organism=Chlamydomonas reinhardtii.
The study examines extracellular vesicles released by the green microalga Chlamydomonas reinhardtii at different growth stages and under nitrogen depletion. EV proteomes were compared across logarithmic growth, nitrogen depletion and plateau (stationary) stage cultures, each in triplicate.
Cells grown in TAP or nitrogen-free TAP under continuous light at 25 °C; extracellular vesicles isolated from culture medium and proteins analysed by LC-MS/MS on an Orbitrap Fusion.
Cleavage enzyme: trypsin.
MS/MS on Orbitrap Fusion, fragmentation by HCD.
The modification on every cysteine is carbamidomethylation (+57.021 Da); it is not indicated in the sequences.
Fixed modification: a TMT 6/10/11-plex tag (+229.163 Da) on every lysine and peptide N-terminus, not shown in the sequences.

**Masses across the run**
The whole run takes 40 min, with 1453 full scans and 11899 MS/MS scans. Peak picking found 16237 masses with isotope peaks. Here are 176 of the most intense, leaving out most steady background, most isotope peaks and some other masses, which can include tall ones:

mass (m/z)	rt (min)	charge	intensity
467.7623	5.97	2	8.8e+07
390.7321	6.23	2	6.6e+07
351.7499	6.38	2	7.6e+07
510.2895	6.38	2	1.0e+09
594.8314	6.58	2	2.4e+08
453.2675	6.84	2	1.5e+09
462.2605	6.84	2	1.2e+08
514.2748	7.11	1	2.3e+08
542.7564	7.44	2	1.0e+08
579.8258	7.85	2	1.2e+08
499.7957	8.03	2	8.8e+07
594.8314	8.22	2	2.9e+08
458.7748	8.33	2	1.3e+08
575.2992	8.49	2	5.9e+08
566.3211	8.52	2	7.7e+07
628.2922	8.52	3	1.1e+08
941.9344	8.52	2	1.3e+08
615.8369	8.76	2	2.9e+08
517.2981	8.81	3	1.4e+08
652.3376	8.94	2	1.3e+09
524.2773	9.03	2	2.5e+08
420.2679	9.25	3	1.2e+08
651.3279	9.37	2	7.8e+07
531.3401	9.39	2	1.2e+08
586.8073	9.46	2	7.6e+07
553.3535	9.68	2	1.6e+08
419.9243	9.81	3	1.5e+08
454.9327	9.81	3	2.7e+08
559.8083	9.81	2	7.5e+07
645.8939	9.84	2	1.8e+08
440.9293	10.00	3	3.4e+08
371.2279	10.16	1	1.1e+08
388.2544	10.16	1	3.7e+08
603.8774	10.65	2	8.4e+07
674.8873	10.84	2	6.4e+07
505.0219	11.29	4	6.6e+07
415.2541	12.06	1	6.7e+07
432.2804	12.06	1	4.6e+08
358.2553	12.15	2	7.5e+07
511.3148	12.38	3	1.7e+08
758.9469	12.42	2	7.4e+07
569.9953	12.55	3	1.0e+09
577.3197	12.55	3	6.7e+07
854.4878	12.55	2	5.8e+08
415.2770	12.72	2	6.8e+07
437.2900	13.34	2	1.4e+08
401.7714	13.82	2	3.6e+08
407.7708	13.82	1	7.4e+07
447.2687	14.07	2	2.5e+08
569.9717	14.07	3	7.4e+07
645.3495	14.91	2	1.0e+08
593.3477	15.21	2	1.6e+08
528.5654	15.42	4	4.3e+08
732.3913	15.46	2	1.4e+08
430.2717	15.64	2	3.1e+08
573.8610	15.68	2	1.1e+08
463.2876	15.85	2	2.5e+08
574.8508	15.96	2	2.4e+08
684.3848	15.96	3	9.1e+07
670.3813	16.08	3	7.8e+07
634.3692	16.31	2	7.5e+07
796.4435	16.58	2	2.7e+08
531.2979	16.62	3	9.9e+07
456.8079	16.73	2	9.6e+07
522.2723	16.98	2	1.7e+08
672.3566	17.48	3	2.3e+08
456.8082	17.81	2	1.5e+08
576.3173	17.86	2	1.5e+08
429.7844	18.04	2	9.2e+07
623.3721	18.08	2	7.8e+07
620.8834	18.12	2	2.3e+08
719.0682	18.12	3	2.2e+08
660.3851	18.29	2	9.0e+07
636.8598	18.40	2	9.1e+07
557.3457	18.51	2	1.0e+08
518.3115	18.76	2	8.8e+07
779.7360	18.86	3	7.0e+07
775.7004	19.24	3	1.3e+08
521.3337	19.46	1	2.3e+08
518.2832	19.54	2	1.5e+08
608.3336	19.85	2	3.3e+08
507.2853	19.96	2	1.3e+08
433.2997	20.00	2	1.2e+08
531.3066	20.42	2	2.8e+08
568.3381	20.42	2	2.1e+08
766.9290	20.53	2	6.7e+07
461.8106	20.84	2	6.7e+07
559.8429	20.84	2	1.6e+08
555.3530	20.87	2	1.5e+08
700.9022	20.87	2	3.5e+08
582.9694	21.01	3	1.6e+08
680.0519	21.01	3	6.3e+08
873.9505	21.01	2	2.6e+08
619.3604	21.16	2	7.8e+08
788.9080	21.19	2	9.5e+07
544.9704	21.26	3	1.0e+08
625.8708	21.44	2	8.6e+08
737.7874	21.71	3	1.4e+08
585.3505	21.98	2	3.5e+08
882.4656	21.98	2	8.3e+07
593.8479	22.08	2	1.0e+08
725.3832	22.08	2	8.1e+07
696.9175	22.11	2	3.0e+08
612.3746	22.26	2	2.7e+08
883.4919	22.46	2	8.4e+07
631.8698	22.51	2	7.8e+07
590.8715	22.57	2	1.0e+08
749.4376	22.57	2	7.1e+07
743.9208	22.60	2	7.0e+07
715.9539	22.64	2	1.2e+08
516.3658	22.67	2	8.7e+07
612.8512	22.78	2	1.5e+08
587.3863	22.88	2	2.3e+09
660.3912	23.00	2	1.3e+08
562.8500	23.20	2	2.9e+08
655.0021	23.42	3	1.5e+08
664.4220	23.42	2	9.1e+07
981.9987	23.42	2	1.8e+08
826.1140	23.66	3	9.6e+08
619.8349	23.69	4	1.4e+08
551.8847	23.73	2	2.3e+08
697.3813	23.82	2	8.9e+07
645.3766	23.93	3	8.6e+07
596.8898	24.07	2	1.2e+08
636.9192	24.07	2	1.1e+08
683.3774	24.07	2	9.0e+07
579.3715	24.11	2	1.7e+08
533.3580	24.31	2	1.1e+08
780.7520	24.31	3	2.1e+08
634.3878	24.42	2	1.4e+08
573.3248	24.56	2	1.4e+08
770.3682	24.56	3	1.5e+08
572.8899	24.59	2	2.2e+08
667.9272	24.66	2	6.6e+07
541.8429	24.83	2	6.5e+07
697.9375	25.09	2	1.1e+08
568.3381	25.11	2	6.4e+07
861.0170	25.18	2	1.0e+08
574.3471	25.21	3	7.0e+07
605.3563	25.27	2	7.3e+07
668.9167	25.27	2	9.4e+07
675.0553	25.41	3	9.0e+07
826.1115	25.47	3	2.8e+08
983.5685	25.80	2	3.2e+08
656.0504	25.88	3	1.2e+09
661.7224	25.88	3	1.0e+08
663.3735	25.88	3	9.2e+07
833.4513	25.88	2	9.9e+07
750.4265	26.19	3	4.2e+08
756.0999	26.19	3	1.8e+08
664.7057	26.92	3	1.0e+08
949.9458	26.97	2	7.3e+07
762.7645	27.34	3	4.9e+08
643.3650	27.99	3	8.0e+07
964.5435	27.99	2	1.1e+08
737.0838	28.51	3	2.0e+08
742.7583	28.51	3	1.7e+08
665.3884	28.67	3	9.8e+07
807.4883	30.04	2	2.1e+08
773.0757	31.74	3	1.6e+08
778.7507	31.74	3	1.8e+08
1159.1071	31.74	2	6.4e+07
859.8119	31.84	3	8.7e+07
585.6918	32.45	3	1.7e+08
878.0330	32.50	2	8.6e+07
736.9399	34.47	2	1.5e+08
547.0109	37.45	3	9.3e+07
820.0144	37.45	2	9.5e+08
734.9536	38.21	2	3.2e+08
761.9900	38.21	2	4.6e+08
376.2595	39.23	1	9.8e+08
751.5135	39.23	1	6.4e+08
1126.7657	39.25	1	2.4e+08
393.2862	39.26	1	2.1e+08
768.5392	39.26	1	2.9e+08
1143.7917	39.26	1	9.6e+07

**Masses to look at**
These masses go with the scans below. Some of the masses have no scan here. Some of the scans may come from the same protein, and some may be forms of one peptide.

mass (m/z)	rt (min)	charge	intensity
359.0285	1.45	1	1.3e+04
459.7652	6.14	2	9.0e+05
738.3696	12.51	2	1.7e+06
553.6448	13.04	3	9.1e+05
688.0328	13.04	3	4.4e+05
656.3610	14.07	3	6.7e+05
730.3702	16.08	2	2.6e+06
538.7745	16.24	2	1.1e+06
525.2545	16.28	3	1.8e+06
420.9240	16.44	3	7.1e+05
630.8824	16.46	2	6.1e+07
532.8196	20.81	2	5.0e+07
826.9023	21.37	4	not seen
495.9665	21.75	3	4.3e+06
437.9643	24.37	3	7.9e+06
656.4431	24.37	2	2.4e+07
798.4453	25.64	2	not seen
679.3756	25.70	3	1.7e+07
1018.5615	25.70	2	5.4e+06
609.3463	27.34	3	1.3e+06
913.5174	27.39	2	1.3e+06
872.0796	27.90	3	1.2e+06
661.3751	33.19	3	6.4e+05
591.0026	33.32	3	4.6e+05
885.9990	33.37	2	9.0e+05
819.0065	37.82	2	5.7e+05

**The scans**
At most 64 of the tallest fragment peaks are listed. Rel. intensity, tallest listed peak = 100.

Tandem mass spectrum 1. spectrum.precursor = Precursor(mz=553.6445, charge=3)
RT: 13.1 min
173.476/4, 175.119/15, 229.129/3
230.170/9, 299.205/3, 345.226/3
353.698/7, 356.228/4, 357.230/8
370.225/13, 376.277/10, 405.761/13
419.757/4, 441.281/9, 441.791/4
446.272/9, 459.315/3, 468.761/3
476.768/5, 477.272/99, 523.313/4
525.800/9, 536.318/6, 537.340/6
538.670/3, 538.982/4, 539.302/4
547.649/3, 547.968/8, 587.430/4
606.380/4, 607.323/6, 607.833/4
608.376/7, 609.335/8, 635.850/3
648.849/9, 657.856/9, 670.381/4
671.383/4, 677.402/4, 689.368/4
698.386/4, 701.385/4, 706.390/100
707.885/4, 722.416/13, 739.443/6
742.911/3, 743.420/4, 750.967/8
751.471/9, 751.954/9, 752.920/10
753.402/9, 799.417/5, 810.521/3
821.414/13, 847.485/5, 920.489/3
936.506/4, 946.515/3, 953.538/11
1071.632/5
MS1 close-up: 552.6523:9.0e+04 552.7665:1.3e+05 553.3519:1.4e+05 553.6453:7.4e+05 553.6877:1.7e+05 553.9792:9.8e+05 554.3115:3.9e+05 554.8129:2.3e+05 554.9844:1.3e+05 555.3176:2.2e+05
Possible identities: {"RPAANVDPYTVAR": "very strong, 99%"}
Source protein: Glutamine synthetase, chloroplastic (GLN2, Q42689)
Annotation: 706.390 y6, 477.272 b7++, 175.119 y1, 722.416 b5-NH3, 821.414 y7, 370.225 b5++, 953.538 b7, 446.272 y4, 648.849 b10-H2O++, 230.170 tag ion, 525.800 b8++, 657.856 b10++, 609.335 y5, 547.968 precursor-NH3+++, 608.376 b4-NH3, 353.698 y6++, 607.323 b9++, 739.443 b5, 537.340 b3-NH3, 936.506 b7-NH3, 419.757 b6++, 698.386 b11-H2O++, 743.420 b12++ isotope, 689.368 y6-NH3, 742.911 b12++, 468.761 b7-NH3++, 345.226 y3, 547.649 precursor-H2O+++, 229.129 y2-NH3, 920.489 y8

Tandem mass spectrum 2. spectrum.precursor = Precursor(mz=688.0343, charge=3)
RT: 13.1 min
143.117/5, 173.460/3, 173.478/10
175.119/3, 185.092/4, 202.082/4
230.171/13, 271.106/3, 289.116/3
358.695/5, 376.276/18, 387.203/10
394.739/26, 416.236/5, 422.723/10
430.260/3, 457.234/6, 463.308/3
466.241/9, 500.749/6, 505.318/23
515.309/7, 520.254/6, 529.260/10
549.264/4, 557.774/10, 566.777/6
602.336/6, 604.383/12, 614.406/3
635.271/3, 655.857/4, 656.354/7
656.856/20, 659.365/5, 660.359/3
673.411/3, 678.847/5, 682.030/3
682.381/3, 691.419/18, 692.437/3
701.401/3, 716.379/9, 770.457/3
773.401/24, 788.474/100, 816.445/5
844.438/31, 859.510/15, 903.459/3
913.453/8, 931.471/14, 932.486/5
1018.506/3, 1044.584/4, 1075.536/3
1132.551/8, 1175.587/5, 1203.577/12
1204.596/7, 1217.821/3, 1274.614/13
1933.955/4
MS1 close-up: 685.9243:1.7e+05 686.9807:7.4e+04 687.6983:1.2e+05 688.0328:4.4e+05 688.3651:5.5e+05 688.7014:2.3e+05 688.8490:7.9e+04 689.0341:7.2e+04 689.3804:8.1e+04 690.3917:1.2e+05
Possible identities: {"ADVSGGGASSGGAAPSVEK": "very strong, 99%"}
Source protein: Rab-GAP TBC domain-containing protein (CHLRE_17g737050v5, A0A2K3CRG0)
Annotation: 788.474 y5, 844.438 b8, 394.739 y5++, 773.401 b7, 505.318 y2, 376.276 y1, 691.419 y4, 859.510 y6, 931.471 b9, 230.171 tag ion, 1274.614 b14, 1203.577 b13, 604.383 y3, 716.379 b6, 913.453 b9-H2O, 1132.551 b12, 515.309 b3, 602.336 b4, 416.236 b2, 1175.587 a13, 659.365 b5, 816.445 a8, 185.092 int. PS, 202.082 int. SGG, 1044.584 y9, 1018.506 b10, 1075.536 b11, 430.260 y6++, 673.411 y4-H2O, 770.457 y5-H2O, 682.030 precursor-H2O+++, 289.116 int. SSGG

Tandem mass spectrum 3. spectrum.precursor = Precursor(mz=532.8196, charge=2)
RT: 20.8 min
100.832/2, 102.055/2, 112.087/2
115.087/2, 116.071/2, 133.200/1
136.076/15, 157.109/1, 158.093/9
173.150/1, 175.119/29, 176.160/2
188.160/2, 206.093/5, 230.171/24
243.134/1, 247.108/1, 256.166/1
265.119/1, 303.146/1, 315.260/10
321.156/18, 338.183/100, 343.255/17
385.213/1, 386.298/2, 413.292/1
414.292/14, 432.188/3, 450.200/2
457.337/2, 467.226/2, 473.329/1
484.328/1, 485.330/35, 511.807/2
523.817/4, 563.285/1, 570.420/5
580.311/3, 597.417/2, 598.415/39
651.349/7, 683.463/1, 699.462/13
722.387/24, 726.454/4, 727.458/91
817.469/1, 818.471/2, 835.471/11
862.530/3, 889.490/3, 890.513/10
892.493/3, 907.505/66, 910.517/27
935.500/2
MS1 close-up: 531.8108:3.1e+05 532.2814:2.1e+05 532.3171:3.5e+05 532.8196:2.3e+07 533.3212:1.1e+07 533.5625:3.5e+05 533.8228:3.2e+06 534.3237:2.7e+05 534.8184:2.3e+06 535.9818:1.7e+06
Possible identities: {"LAALEYR": "very strong, 99%"}
Source protein: Golgi apparatus protein 1 (CHLRE_01g005050v5, A8JFZ2)
Annotation: 338.183 y2, 727.458 b5, 598.415 b4, 485.330 b3, 175.119 y1, 230.171 tag ion, 722.387 y6, 321.156 y2-NH3, 343.255 b1, 136.076 imm Y, 414.292 b2, 699.462 a5, 315.260 a1, 158.093 y1-NH3, 651.349 y5, 570.420 a4, 523.817 precursor-H2O++, 580.311 y4, 112.087 imm R-NH3, 457.337 a3, 386.298 a2, 102.055 imm E, 467.226 y3, 450.200 y3-NH3, 563.285 y4-NH3, 256.166 int. AAL, 243.134 int. LE, 157.109 y1-H2O

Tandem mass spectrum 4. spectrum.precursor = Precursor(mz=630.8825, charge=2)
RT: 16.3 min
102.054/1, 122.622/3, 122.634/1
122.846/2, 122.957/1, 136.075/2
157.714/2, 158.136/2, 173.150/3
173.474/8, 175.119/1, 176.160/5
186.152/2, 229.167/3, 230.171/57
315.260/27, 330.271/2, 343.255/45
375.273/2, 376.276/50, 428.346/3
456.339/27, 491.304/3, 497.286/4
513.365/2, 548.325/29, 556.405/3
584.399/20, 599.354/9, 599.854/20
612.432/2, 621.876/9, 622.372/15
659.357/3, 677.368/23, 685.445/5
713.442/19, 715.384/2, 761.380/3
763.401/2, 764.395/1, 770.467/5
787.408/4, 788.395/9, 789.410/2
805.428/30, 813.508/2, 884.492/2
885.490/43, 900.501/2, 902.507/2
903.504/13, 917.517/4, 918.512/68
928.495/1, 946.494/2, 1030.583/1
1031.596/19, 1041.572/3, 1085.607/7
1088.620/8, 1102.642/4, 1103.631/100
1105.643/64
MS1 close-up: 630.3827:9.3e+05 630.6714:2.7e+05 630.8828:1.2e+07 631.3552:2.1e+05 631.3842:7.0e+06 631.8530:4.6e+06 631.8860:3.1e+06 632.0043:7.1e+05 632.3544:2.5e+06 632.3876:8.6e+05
Possible identities: {"ILQEGDK": "very strong, 99%"}
Source protein: Ribosomal protein S1 homologue (S1, Q70DX8)
Annotation: 918.512 y6, 230.171 tag ion, 376.276 y1, 343.255 b1, 885.490 b6, 805.428 y5, 548.325 y3, 456.339 b2, 315.260 a1, 677.368 y4, 584.399 b3, 713.442 b4, 622.372 precursor-NH3++, 788.395 y5-NH3, 621.876 precursor-H2O++, 685.445 a4, 770.467 b5, 491.304 y2, 659.357 y4-H2O, 556.405 a3, 428.346 a2, 900.501 y6-H2O, 102.054 imm E

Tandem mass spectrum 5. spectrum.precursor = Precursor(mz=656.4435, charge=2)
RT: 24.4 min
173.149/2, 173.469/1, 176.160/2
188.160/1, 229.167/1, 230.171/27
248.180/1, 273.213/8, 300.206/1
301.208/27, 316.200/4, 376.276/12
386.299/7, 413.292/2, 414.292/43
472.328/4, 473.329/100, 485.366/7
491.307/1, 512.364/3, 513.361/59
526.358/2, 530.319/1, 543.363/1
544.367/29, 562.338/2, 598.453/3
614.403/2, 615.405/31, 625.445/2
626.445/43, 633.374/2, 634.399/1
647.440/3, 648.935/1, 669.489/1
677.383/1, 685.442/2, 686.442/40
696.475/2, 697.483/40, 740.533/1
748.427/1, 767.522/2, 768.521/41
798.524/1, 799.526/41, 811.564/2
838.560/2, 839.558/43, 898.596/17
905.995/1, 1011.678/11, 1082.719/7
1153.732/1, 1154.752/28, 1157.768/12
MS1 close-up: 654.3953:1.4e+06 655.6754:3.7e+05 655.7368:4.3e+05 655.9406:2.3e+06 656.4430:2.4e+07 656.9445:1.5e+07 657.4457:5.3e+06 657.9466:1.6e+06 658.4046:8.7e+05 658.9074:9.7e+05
Possible identities: {"ALVLAAAPK": "very strong, 99%"}
Source protein: Golgi apparatus protein 1 (CHLRE_01g005050v5, A8JFZ2)
Annotation: 473.329 y2, 513.361 b3, 414.292 b2, 839.558 b7, 626.445 b4, 799.526 y6, 768.521 b6, 697.483 b5, 686.442 y5, 615.405 y4, 544.367 y3, 301.208 b1, 230.171 tag ion, 898.596 y7, 376.276 y1, 1011.678 y8, 273.213 a1, 485.366 a3, 386.299 a2, 647.440 precursor-H2O++, 598.453 a4, 811.564 a7, 526.358 y3-H2O, 669.489 a5

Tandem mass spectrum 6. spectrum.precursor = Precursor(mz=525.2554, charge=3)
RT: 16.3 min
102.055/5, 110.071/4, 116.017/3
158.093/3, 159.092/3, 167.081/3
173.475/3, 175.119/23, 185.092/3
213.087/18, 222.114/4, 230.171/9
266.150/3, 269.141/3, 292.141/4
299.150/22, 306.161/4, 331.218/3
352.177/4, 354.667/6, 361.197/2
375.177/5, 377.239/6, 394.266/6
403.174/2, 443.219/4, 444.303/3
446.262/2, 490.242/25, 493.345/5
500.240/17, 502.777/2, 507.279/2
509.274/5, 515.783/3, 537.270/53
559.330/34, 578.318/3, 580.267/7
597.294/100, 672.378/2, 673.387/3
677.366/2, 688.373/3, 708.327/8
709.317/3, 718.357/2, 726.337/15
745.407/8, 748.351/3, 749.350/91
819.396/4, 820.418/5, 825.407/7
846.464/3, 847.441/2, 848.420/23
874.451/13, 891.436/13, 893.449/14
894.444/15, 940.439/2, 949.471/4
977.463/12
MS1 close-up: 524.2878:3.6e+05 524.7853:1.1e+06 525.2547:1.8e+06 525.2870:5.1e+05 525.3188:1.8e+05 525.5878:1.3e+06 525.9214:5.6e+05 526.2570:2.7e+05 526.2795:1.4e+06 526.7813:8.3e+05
Possible identities: {"FCPDVEPGHMR": "very strong, 99%"}
Source protein: Golgi apparatus protein 1 (CHLRE_01g005050v5, A8JFZ2)
Annotation: 597.294 y5, 749.350 b4, 537.270 b2, 175.119 y1, 848.420 b5, 299.150 y5++, 213.087 int. PD, 500.240 y4, 726.337 y6, 977.463 b6, 230.171 tag ion, 708.327 y6-H2O, 825.407 y7, 580.267 y5-NH3, 354.667 y6-H2O++, 377.239 b1, 102.055 imm E, 509.274 a2, 292.141 int. PGH, 110.071 imm H, 306.161 y2, 222.114 y3++, 443.219 y3, 949.471 a6, 158.093 y1-NH3, 709.317 y6-NH3, 185.092 int. PD-CO, 940.439 y8

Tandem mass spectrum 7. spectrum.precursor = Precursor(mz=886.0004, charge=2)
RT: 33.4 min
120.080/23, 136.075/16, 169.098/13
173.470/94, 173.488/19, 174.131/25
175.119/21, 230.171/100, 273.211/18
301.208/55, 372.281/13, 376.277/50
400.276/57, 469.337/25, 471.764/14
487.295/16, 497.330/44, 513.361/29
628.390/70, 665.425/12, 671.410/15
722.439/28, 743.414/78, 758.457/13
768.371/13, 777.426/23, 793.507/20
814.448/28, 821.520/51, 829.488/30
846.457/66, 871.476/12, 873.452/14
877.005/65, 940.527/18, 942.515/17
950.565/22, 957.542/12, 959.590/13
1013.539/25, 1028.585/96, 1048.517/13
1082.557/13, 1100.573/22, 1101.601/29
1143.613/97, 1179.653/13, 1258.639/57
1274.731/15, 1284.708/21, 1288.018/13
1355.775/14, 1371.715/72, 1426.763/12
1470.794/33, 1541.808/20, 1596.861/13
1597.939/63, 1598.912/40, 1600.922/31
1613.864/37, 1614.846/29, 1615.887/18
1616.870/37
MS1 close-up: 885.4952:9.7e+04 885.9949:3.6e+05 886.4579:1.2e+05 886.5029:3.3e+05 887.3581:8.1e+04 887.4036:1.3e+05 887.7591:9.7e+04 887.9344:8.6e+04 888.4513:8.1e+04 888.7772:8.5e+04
Possible identities: {"AVLDDAQASLAAALGR": "very strong, 99%"}
Source protein: Oxidation resistance protein 1 (CHLRE_10g439550v5, A0A2K3DAE8)
Annotation: 230.171 tag ion, 1143.613 y12, 1028.585 y11, 743.414 b5, 1371.715 y14, 628.390 b4, 877.005 precursor-H2O++, 1258.639 y13, 400.276 b2, 301.208 b1, 1470.794 y15, 829.488 y9, 513.361 b3, 814.448 b6, 1013.539 b8, 1100.573 b9, 175.119 y1, 1284.708 b11, 273.211 a1, 940.527 y10-NH3, 942.515 b7, 487.295 y5, 671.410 y7, 372.281 a2, 1082.557 b9-H2O, 758.457 y8, 1596.861 b15, 1426.763 b13, 957.542 y10

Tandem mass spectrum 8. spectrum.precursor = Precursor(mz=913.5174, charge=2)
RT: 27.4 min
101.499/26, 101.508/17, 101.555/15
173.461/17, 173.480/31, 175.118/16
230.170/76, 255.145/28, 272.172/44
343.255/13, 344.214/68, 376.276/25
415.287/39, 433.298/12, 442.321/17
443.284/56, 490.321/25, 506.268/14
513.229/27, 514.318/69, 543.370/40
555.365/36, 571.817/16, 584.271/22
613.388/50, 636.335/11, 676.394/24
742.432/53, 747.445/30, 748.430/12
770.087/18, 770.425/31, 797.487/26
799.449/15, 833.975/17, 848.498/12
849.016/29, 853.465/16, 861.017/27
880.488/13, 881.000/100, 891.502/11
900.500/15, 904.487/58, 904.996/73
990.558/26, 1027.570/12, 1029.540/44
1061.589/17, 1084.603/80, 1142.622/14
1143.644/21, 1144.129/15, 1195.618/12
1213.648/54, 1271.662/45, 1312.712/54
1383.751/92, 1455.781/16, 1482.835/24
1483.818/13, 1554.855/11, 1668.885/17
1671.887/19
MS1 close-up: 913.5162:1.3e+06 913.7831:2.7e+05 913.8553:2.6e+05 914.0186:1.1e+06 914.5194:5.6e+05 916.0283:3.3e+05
Possible identities: {"NVAVEGTELEIAVPR": "very strong, 99%"}
Source protein: Oxidation resistance protein 1 (CHLRE_10g439550v5, A0A2K3DAE8)
Annotation: 1383.751 y13, 1084.603 y10, 230.170 tag ion, 904.996 precursor-NH3++, 514.318 b3, 344.214 b1, 443.284 b2, 1312.712 y12, 1213.648 y11, 742.432 b5, 613.388 b4, 1271.662 b10, 272.172 y2, 1029.540 b8, 415.287 a2, 555.365 y5, 255.145 y2-NH3, 797.487 y7, 1482.835 y14, 175.118 y1, 1455.781 b12, 799.449 b6, 900.500 b7, 1142.622 b9, 1195.618 y11-H2O, 1027.570 y9, 1554.855 b13

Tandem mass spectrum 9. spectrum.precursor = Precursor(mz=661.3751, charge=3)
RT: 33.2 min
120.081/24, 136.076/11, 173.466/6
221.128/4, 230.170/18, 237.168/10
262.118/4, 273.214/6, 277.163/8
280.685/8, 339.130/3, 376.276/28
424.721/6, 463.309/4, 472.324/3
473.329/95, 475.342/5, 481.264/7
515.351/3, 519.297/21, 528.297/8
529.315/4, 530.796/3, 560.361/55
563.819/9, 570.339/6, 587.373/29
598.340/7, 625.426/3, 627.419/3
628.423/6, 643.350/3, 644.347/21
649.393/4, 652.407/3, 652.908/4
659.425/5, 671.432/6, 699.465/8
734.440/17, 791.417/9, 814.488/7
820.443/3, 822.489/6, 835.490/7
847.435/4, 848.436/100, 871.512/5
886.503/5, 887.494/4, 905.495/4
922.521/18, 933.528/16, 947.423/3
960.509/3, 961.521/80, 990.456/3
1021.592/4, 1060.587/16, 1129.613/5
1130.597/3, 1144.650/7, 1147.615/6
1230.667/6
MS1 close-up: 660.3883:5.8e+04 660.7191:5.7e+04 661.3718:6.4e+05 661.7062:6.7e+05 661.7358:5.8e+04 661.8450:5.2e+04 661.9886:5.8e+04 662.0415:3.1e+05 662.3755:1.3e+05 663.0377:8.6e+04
Possible identities: {"LGEDFGIVSTFNPK": "very strong, 99%"}
Source protein: Glutamine synthetase, chloroplastic (GLN2, Q42689)
Annotation: 848.436 b6, 473.329 y2, 961.521 b7, 587.373 y3, 376.276 y1, 120.081 imm F, 644.347 b4, 922.521 y6, 230.170 tag ion, 734.440 y4, 1060.587 b8, 933.528 a7, 237.168 y2++, 791.417 b5, 835.490 y5, 1230.667 b10-H2O, 1147.615 b9, 1129.613 b9-H2O, 905.495 y6-NH3, 262.118 int. FN, 1021.592 y7, 529.315 b3, 820.443 a6

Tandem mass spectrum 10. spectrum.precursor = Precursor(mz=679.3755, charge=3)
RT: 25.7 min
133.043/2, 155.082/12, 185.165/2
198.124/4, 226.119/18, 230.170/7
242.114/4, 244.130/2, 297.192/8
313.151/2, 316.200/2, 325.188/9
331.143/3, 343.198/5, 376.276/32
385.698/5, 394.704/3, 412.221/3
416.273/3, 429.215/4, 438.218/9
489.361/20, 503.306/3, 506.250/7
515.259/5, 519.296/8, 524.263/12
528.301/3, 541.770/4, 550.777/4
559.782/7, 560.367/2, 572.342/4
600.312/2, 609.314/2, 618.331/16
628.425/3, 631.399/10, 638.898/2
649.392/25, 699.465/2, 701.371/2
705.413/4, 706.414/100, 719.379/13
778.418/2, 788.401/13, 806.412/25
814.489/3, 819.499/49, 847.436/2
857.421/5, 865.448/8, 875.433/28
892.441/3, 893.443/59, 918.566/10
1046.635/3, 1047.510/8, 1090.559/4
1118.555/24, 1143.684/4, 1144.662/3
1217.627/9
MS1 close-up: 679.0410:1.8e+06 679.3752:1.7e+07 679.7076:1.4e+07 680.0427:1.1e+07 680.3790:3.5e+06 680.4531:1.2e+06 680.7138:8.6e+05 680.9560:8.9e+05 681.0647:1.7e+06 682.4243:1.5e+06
Possible identities: {"SVSDTSSPGAVLGCLK": "very strong, 99%"}
Source protein: Golgi apparatus protein 1 (CHLRE_01g005050v5, A8JFZ2)
Annotation: 706.414 y4, 893.443 b7, 819.499 y5, 376.276 y1, 875.433 b7-H2O, 649.392 y3, 806.412 b6, 1118.555 b10, 489.361 y2, 226.119 int. PGA, 618.331 b4, 719.379 b5, 788.401 b6-H2O, 155.082 int. PG, 918.566 y6, 325.188 int. PGAV, 1217.627 b11, 865.448 a7, 1047.510 b9, 230.170 tag ion, 572.342 y9++, 1090.559 a10, 242.114 int. SPG, 1143.684 y9, 416.273 b2, 1046.635 y8, 331.143 int. LGC, 503.306 b3, 778.418 a6, 313.151 int. SPGA, 701.371 b5-H2O, 133.043 imm C(cam)

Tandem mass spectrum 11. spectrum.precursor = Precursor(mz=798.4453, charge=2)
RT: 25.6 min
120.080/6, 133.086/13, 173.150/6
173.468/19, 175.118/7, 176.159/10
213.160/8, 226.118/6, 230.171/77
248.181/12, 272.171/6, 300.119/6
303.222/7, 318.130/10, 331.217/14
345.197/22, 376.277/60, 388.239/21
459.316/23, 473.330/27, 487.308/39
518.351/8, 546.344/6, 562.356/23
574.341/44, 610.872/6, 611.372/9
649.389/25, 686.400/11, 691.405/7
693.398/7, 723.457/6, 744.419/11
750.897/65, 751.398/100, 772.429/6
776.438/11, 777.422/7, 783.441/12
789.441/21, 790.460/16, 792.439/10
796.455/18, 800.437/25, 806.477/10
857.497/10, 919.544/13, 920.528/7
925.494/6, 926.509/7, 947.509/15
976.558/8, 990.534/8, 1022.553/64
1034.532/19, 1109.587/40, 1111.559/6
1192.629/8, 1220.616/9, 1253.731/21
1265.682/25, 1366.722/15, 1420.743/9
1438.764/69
Possible identities: {"TGVSPEFSWK": "very strong, 99%"}
Source protein: NAD(P)-binding domain-containing protein (CHLRE_06g279850v5, A0A2K3DPM9)
Annotation: 230.171 tag ion, 1022.553 y6, 376.277 y1, 574.341 b4, 1109.587 y7, 487.308 b3, 1265.682 y9, 649.389 y3, 800.437 b6, 562.356 y2, 459.316 a3, 388.239 b2, 789.441 precursor-H2O++, 1034.532 b8, 796.455 y4, 947.509 b7, 331.217 b1, 1220.616 b9, 1192.629 a9, 303.222 a1, 120.080 imm F, 546.344 a4, 925.494 y5

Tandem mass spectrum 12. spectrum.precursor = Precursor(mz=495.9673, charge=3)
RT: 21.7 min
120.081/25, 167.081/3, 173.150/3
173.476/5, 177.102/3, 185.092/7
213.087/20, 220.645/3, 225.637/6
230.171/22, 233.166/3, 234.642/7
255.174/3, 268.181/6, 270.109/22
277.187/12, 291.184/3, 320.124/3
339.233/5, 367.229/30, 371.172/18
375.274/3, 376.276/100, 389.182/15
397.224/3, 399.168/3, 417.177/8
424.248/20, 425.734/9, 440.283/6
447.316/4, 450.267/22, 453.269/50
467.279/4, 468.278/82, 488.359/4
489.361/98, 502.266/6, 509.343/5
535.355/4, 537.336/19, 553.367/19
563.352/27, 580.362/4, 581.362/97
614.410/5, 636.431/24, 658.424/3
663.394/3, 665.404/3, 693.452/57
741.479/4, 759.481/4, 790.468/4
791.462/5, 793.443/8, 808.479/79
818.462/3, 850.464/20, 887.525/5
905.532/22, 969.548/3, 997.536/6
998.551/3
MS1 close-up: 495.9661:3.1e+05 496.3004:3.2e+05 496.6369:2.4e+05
Possible identities: {"HTLPN[Deamidated]GFLK": "very strong, 99%"}
Source protein: Uncharacterized protein (CHLRE_06g289550v5, A8J2G4)
Annotation: 376.276 y1, 489.361 y2, 581.362 b3, 468.278 b2, 808.479 y5, 693.452 y4, 453.269 y6++, 367.229 b1, 563.352 b3-H2O, 120.081 imm F, 636.431 y3, 905.532 y6, 450.267 b2-H2O, 270.109 int. PN[Deamidated]G, 230.171 tag ion, 213.087 int. PN[Deamidated], 850.464 b6, 553.367 a3, 425.734 b6++, 417.177 int. PN[Deamidated]GF, 793.443 b5, 234.642 b2++, 185.092 int. PN[Deamidated]-CO, 225.637 b2-H2O++, 440.283 a2, 997.536 b7, 339.233 a1, 397.224 b5++, 291.184 b3++, 320.124 int. N[Deamidated]GF

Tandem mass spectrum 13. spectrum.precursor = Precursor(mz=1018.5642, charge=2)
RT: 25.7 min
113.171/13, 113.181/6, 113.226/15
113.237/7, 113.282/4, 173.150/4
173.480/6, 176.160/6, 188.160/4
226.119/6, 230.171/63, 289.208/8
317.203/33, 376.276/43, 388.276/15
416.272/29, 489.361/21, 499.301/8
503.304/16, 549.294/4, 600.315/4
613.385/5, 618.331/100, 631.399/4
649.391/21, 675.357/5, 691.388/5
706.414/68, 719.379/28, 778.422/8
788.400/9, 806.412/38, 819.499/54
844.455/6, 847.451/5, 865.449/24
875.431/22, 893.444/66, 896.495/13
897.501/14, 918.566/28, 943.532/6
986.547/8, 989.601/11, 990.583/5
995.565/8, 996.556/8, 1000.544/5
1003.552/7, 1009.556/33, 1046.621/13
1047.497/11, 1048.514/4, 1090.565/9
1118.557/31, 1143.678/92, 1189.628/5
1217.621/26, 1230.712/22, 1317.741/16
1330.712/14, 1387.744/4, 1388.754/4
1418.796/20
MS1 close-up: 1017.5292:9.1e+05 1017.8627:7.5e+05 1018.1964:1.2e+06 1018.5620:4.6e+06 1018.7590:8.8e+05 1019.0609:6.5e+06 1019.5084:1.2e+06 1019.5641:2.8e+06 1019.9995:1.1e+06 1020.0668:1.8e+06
Same neutral mass as scan 10, in a different charge state and at about the same time. Recurring here: that scan's y1, y2, y3, y4, y5, y6, y8 and y9.
Possible identities: {"SVSDTSSPGAVLGCLK": "very strong, 99%"}
Source protein: Golgi apparatus protein 1 (CHLRE_01g005050v5, A8JFZ2)
Annotation: 618.331 b4, 1143.678 y9, 706.414 y4, 893.444 b7, 230.171 tag ion, 819.499 y5, 376.276 y1, 806.412 b6, 1009.556 precursor-H2O++, 317.203 b1, 1118.557 b10, 416.272 b2, 719.379 b5, 918.566 y6, 1217.621 b11, 865.449 a7, 1230.712 y10, 875.431 b7-H2O, 489.361 y2, 649.391 y3, 1418.796 y12, 503.304 b3, 1317.741 y11, 388.276 a2, 1330.712 b12, 1046.621 y8, 989.601 y7, 1090.565 a10, 788.400 b6-H2O, 778.422 a6, 289.208 a1, 226.119 int. PGA, 1189.628 a11, 691.388 a5, 600.315 b4-H2O

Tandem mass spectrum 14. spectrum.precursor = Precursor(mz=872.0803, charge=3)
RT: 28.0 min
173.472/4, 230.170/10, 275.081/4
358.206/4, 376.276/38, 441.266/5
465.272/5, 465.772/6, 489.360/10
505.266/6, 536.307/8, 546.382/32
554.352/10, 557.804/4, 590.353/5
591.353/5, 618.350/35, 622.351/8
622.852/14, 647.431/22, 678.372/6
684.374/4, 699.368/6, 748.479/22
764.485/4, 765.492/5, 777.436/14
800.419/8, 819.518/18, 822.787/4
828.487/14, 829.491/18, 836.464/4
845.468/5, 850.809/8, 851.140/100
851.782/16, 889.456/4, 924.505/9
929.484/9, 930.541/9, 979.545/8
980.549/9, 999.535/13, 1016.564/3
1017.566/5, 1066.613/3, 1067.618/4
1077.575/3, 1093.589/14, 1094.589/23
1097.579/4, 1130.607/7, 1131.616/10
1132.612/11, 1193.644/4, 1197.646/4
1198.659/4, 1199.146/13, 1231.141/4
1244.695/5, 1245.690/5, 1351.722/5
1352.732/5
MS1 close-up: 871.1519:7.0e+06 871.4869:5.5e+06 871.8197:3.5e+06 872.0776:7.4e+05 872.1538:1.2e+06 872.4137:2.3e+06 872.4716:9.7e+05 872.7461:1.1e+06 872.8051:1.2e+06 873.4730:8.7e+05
Possible identities: {"YDIGVFSNCEGDVETYCK": "strong, 90%"}
Source protein: Golgi apparatus protein 1 (CHLRE_01g005050v5, A8JFZ2)
Annotation: 376.276 y1, 777.436 b5, 230.170 tag ion, 924.505 b6, 800.419 y4, 536.307 y2, 699.368 y3, 678.372 b4

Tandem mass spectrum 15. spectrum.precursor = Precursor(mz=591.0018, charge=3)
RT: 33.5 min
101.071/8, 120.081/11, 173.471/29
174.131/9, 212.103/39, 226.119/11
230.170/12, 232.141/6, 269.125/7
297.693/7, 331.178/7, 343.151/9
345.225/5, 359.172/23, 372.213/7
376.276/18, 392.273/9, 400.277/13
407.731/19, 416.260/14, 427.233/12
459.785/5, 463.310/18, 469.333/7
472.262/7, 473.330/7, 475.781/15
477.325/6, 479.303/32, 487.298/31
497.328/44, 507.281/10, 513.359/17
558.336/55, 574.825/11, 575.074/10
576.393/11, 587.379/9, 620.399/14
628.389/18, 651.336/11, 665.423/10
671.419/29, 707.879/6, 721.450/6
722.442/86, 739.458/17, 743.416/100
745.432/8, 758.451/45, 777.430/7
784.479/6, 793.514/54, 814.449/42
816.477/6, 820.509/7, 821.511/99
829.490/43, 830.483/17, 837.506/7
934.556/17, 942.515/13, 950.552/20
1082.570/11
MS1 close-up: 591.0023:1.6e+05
Same neutral mass as scan 7, at another charge and at about the same time. The peaks in common include scan 7's b4, b5, b6, b7, y5, y7, y8 and y9.
Possible identities: {"AVLDDAQASLAAALGR": "very strong, 99%"}
Source protein: Oxidation resistance protein 1 (CHLRE_10g439550v5, A0A2K3DAE8)
Annotation: 743.416 b5, 558.336 y6, 758.451 y8, 829.490 y9, 814.449 b6, 487.298 y5, 671.419 y7, 628.389 b4, 513.359 b3, 416.260 y4, 400.277 b2, 942.515 b7, 230.170 tag ion, 1082.570 b9-H2O, 101.071 imm Q, 232.141 y2, 345.225 y3
Likely interfering peptide: GPIPAGVPNFLTK (3+), giving 376.276 y1, 477.325 y2, 497.328 b3, 665.423 b5, 722.442 b6, 821.511 b7

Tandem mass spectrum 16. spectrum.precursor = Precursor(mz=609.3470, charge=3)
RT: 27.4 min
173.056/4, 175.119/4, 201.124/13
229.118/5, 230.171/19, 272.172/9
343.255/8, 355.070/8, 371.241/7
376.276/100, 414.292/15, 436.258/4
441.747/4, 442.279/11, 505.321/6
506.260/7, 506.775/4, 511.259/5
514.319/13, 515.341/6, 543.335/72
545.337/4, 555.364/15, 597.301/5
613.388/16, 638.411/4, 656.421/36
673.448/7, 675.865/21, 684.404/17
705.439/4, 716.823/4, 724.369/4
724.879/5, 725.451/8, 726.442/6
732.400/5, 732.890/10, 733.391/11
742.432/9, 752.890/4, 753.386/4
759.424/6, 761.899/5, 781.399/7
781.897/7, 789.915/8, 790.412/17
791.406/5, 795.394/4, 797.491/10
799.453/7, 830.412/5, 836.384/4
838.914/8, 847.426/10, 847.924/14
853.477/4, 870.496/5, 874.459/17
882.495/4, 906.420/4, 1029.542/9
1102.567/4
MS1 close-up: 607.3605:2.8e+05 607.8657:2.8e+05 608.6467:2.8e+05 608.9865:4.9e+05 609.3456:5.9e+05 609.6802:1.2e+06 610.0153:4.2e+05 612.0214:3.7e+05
Same neutral mass as scan 8, in a different charge state and at about the same time. Recurring here: scan 8's b4, b5, b6, b8, y1, y2, y5 and y7.
Possible identities: {"NVAVEGTELEIAVPR": "very strong, 99%"}
Source protein: Oxidation resistance protein 1 (CHLRE_10g439550v5, A0A2K3DAE8)
Annotation: 230.171 tag ion, 684.404 y6, 613.388 b4, 555.364 y5, 514.319 b3, 442.279 y4, 797.491 y7, 272.172 y2, 742.432 b5, 1029.542 b8, 799.453 b6, 371.241 y3, 175.119 y1, 882.495 b7-H2O

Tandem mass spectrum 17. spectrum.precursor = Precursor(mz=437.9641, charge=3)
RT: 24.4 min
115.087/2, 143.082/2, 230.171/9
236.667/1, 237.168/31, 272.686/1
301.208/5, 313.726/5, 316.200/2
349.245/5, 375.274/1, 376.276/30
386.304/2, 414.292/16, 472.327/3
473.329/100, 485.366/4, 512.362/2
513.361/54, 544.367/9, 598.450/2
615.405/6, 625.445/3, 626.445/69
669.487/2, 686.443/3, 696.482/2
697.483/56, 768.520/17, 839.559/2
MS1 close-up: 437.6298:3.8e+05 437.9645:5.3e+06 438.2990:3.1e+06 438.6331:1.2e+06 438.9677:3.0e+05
The same neutral mass as scan 5, at another charge and at about the same time. The peaks in common include scan 5's b5, b6, b7, y1, y2, y3, y4 and y5.
Possible identities: {"ALVLAAAPK": "very strong, 99%"}
Source protein: Golgi apparatus protein 1 (CHLRE_01g005050v5, A8JFZ2)
Annotation: 473.329 y2, 626.445 b4, 697.483 b5, 513.361 b3, 237.168 y2++, 376.276 y1, 768.520 b6, 414.292 b2, 230.171 tag ion, 544.367 y3, 615.405 y4, 301.208 b1, 485.366 a3, 686.443 y5, 143.082 int. AA, 598.450 a4, 669.487 a5, 839.559 b7, 115.087 int. AA-CO, 272.686 y3++

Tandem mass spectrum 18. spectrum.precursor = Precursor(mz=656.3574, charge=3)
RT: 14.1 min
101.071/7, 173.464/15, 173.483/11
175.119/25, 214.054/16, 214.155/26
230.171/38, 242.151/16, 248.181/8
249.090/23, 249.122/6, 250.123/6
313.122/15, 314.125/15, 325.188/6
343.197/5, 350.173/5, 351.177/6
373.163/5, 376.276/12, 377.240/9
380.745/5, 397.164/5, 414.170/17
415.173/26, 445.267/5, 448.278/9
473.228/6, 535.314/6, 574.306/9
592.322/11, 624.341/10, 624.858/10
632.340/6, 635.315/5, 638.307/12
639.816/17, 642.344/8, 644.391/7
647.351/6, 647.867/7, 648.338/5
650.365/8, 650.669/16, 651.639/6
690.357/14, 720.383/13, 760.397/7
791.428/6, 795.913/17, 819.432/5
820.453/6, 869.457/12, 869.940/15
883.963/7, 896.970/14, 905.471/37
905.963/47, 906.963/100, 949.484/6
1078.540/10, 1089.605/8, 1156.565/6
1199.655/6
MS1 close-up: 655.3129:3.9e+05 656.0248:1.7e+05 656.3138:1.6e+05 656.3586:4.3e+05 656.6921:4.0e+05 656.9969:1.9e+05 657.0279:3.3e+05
Possible identities: {"FASGQASAEEVKER": "very strong, 99%"}
Source protein: STI1 domain-containing protein (CHLRE_03g189950v5, A0A2K3DY96)
Annotation: 230.171 tag ion, 175.119 y1, 795.913 y13++, 896.970 b13++, 720.383 b5, 592.322 b4, 624.341 y9++, 1078.540 b9, 448.278 b2, 377.240 b1, 650.365 precursor-H2O+++, 1089.605 y7, 760.397 y12++, 644.391 y3-NH3, 101.071 imm Q, 535.314 b3, 791.428 b6, 949.484 b8, 380.745 y4++, 445.267 y5++

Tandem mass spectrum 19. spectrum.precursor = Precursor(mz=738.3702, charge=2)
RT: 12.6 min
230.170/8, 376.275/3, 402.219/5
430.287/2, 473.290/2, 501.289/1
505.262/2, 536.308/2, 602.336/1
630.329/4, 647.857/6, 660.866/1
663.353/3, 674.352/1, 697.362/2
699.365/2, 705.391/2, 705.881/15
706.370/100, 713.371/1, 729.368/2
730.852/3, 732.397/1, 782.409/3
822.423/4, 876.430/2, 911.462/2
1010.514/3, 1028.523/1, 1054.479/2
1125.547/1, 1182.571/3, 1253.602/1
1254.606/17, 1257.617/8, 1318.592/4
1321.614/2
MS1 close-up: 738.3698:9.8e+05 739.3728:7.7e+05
Possible identities: {"GDVEM[Oxidation]YCK": "strong, 90%"}
Source protein: Golgi apparatus protein 1 (CHLRE_01g005050v5, A8JFZ2)
Annotation: 706.370 precursor-CH4SO++, 230.170 tag ion, 402.219 b2, 630.329 b4, 782.409 y4-CH4SO, 376.275 y1, 1010.514 y6-CH4SO, 699.365 y3, 536.308 y2, 876.430 b6-CH4SO, 473.290 a3, 729.368 precursor-H2O++, 501.289 b3, 713.371 b5-CH4SO, 602.336 a4, 1125.547 y7-CH4SO

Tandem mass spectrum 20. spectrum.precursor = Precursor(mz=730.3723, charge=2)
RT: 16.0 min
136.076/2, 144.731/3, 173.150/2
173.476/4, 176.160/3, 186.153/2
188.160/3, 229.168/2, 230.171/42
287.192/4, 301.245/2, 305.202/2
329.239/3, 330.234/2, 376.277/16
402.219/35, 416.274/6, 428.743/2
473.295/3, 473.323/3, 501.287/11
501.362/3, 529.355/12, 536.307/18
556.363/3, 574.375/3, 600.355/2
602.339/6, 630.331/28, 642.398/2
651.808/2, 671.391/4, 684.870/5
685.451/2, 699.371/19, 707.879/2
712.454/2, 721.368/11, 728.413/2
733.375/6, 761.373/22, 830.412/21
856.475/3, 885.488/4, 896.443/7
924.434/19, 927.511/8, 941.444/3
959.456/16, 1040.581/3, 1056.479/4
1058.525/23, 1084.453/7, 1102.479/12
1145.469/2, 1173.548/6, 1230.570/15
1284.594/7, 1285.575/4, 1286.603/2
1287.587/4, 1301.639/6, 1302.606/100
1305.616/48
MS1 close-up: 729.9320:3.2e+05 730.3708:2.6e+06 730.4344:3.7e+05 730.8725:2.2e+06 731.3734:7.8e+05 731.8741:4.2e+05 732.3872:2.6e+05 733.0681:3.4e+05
Against scan 19, the neutral mass is about 16.00 Da lighter. The peaks in common include that scan's b2, b3, b4, y1, y2 and y3.
Possible identities: {"GDVEMYCK": "very strong, 99%"}
Source protein: Golgi apparatus protein 1 (CHLRE_01g005050v5, A8JFZ2)
Annotation: 230.171 tag ion, 402.219 b2, 630.331 b4, 1058.525 y6, 761.373 b5, 830.412 y4, 924.434 b6, 699.371 y3, 536.307 y2, 376.277 y1, 959.456 y5, 501.287 b3, 721.368 precursor-H2O++, 896.443 a6, 602.339 a4, 733.375 a5, 1173.548 y7, 287.192 b1, 473.295 a3, 941.444 y5-H2O, 136.076 imm Y

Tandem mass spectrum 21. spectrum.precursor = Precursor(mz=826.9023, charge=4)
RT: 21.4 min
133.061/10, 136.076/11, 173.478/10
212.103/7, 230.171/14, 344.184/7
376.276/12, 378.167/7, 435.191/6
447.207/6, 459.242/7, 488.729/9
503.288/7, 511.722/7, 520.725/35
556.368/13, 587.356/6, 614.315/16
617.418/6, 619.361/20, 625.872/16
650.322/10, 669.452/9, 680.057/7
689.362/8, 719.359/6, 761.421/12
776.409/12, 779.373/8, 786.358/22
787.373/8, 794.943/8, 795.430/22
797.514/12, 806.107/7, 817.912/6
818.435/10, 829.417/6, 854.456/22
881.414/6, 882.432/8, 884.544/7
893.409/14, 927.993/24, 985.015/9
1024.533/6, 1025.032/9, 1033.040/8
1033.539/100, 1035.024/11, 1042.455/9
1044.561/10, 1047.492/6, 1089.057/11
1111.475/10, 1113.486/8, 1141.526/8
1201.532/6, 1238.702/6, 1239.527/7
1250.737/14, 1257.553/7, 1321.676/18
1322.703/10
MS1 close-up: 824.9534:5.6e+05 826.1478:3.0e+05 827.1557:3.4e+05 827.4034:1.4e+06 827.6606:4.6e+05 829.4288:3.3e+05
Possible identities: {"CLM[Oxidation]ENM[Oxidation]AQPNFGEECKEELQK": "very strong, 99%"}
Source protein: Golgi apparatus protein 1 (CHLRE_01g005050v5, A8JFZ2)
Annotation: 1033.539 y13++, 927.993 y11++, 854.456 y10++, 230.171 tag ion, 893.409 b5, 761.421 y8++, 376.276 y1, 1089.057 y14-NH3++, 1111.475 b7, 650.322 b3, 1025.032 y13-NH3++, 985.015 y12++, 779.373 b4, 689.362 y13+++, 1239.527 b8, 503.288 b2, 617.418 y3, 1024.533 y13-H2O++

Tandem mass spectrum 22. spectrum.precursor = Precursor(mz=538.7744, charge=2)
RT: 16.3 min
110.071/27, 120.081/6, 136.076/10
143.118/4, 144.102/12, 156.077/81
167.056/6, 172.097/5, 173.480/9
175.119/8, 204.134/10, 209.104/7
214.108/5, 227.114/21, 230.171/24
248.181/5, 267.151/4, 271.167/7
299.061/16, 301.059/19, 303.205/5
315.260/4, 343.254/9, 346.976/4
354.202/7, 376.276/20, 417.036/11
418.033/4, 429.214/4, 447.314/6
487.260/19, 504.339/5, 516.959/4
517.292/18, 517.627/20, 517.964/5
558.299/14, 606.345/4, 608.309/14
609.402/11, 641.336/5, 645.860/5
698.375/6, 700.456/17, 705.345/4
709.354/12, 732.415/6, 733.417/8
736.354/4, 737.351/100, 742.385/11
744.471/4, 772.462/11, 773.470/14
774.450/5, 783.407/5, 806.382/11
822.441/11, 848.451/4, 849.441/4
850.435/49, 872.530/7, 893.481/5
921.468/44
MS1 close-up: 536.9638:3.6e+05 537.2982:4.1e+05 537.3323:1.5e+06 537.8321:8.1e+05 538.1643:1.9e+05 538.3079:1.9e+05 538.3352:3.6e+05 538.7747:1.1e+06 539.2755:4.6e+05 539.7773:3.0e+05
Possible identities: {"FCAEIAH": "moderate, 80%", "something else": "very weak, 20%"}
Source protein: Uncharacterized protein (CHLRE_06g289550v5, A8J2G4), if the peptide is right
Annotation: 737.351 b4, 156.077 y1, 850.435 b5, 921.468 b6, 110.071 imm H, 230.171 tag ion, 227.114 y2, 608.309 b3, 709.354 a4, 822.441 a5, 209.104 y2-H2O, 120.081 imm F, 893.481 a6

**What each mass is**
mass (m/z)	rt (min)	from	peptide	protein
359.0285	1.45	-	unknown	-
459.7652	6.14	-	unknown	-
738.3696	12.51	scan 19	GDVEM[Oxidation]YCK	Golgi apparatus protein 1 (A8JFZ2)
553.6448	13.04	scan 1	RPAANVDPYTVAR	GLN2
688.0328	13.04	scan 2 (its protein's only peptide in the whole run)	ADVSGGGASSGGAAPSVEK	Rab-GAP TBC domain-containing protein (A0A2K3CRG0) (rests on one peptide)
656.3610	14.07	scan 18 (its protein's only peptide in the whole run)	FASGQASAEEVKER	STI1 domain-containing protein (A0A2K3DY96) (rests on one peptide)
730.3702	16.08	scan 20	GDVEMYCK	Golgi apparatus protein 1 (A8JFZ2)
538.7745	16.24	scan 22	FCAEIAH (uncertain)	Uncharacterized protein (A8J2G4), if the peptide is right
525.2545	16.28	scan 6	FCPDVEPGHMR	Golgi apparatus protein 1 (A8JFZ2)
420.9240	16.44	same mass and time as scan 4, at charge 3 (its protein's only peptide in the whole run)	ILQEGDK	Ribosomal protein S1 homologue (Q70DX8) (rests on one peptide)
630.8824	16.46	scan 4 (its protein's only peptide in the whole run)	ILQEGDK	Ribosomal protein S1 homologue (Q70DX8) (rests on one peptide)
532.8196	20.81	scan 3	LAALEYR	Golgi apparatus protein 1 (A8JFZ2)
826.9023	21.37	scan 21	CLM[Oxidation]ENM[Oxidation]AQPNFGEECKEELQK	Golgi apparatus protein 1 (A8JFZ2)
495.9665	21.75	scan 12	HTLPN[Deamidated]GFLK	Uncharacterized protein (A8J2G4)
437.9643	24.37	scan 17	ALVLAAAPK	Golgi apparatus protein 1 (A8JFZ2)
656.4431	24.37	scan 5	ALVLAAAPK	Golgi apparatus protein 1 (A8JFZ2)
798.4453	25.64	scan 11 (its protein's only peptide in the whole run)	TGVSPEFSWK	NAD(P)-binding domain-containing protein (A0A2K3DPM9) (rests on one peptide)
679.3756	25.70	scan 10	SVSDTSSPGAVLGCLK	Golgi apparatus protein 1 (A8JFZ2)
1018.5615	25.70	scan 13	SVSDTSSPGAVLGCLK	Golgi apparatus protein 1 (A8JFZ2)
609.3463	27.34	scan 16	NVAVEGTELEIAVPR	Oxidation resistance protein 1 (A0A2K3DAE8)
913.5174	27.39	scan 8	NVAVEGTELEIAVPR	Oxidation resistance protein 1 (A0A2K3DAE8)
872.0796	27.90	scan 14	YDIGVFSNCEGDVETYCK	Golgi apparatus protein 1 (A8JFZ2)
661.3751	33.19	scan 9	LGEDFGIVSTFNPK	GLN2
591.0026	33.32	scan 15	AVLDDAQASLAAALGR	Oxidation resistance protein 1 (A0A2K3DAE8)
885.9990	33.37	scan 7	AVLDDAQASLAAALGR	Oxidation resistance protein 1 (A0A2K3DAE8)
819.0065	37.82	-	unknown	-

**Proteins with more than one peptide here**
- Scans 1 and 9: 2 peptides of Glutamine synthetase, chloroplastic (GLN2, Q42689). These scans cover residues 249-262 and 359-371 of its 380 residues.
- Scans 3, 5, 6, 10, 13, 14, 17, 19, 20 and 21: 7 peptides of Golgi apparatus protein 1 (CHLRE_01g005050v5, A8JFZ2). These scans cover residues 138-153, 251-261, 555-562, 593-599, 632-652, 663-680 and 777-785 of its 870 residues.
- Scans 7, 8, 15 and 16: 2 peptides of Oxidation resistance protein 1 (CHLRE_10g439550v5, A0A2K3DAE8). These scans cover residues 11-26 and 257-271 of its 453 residues.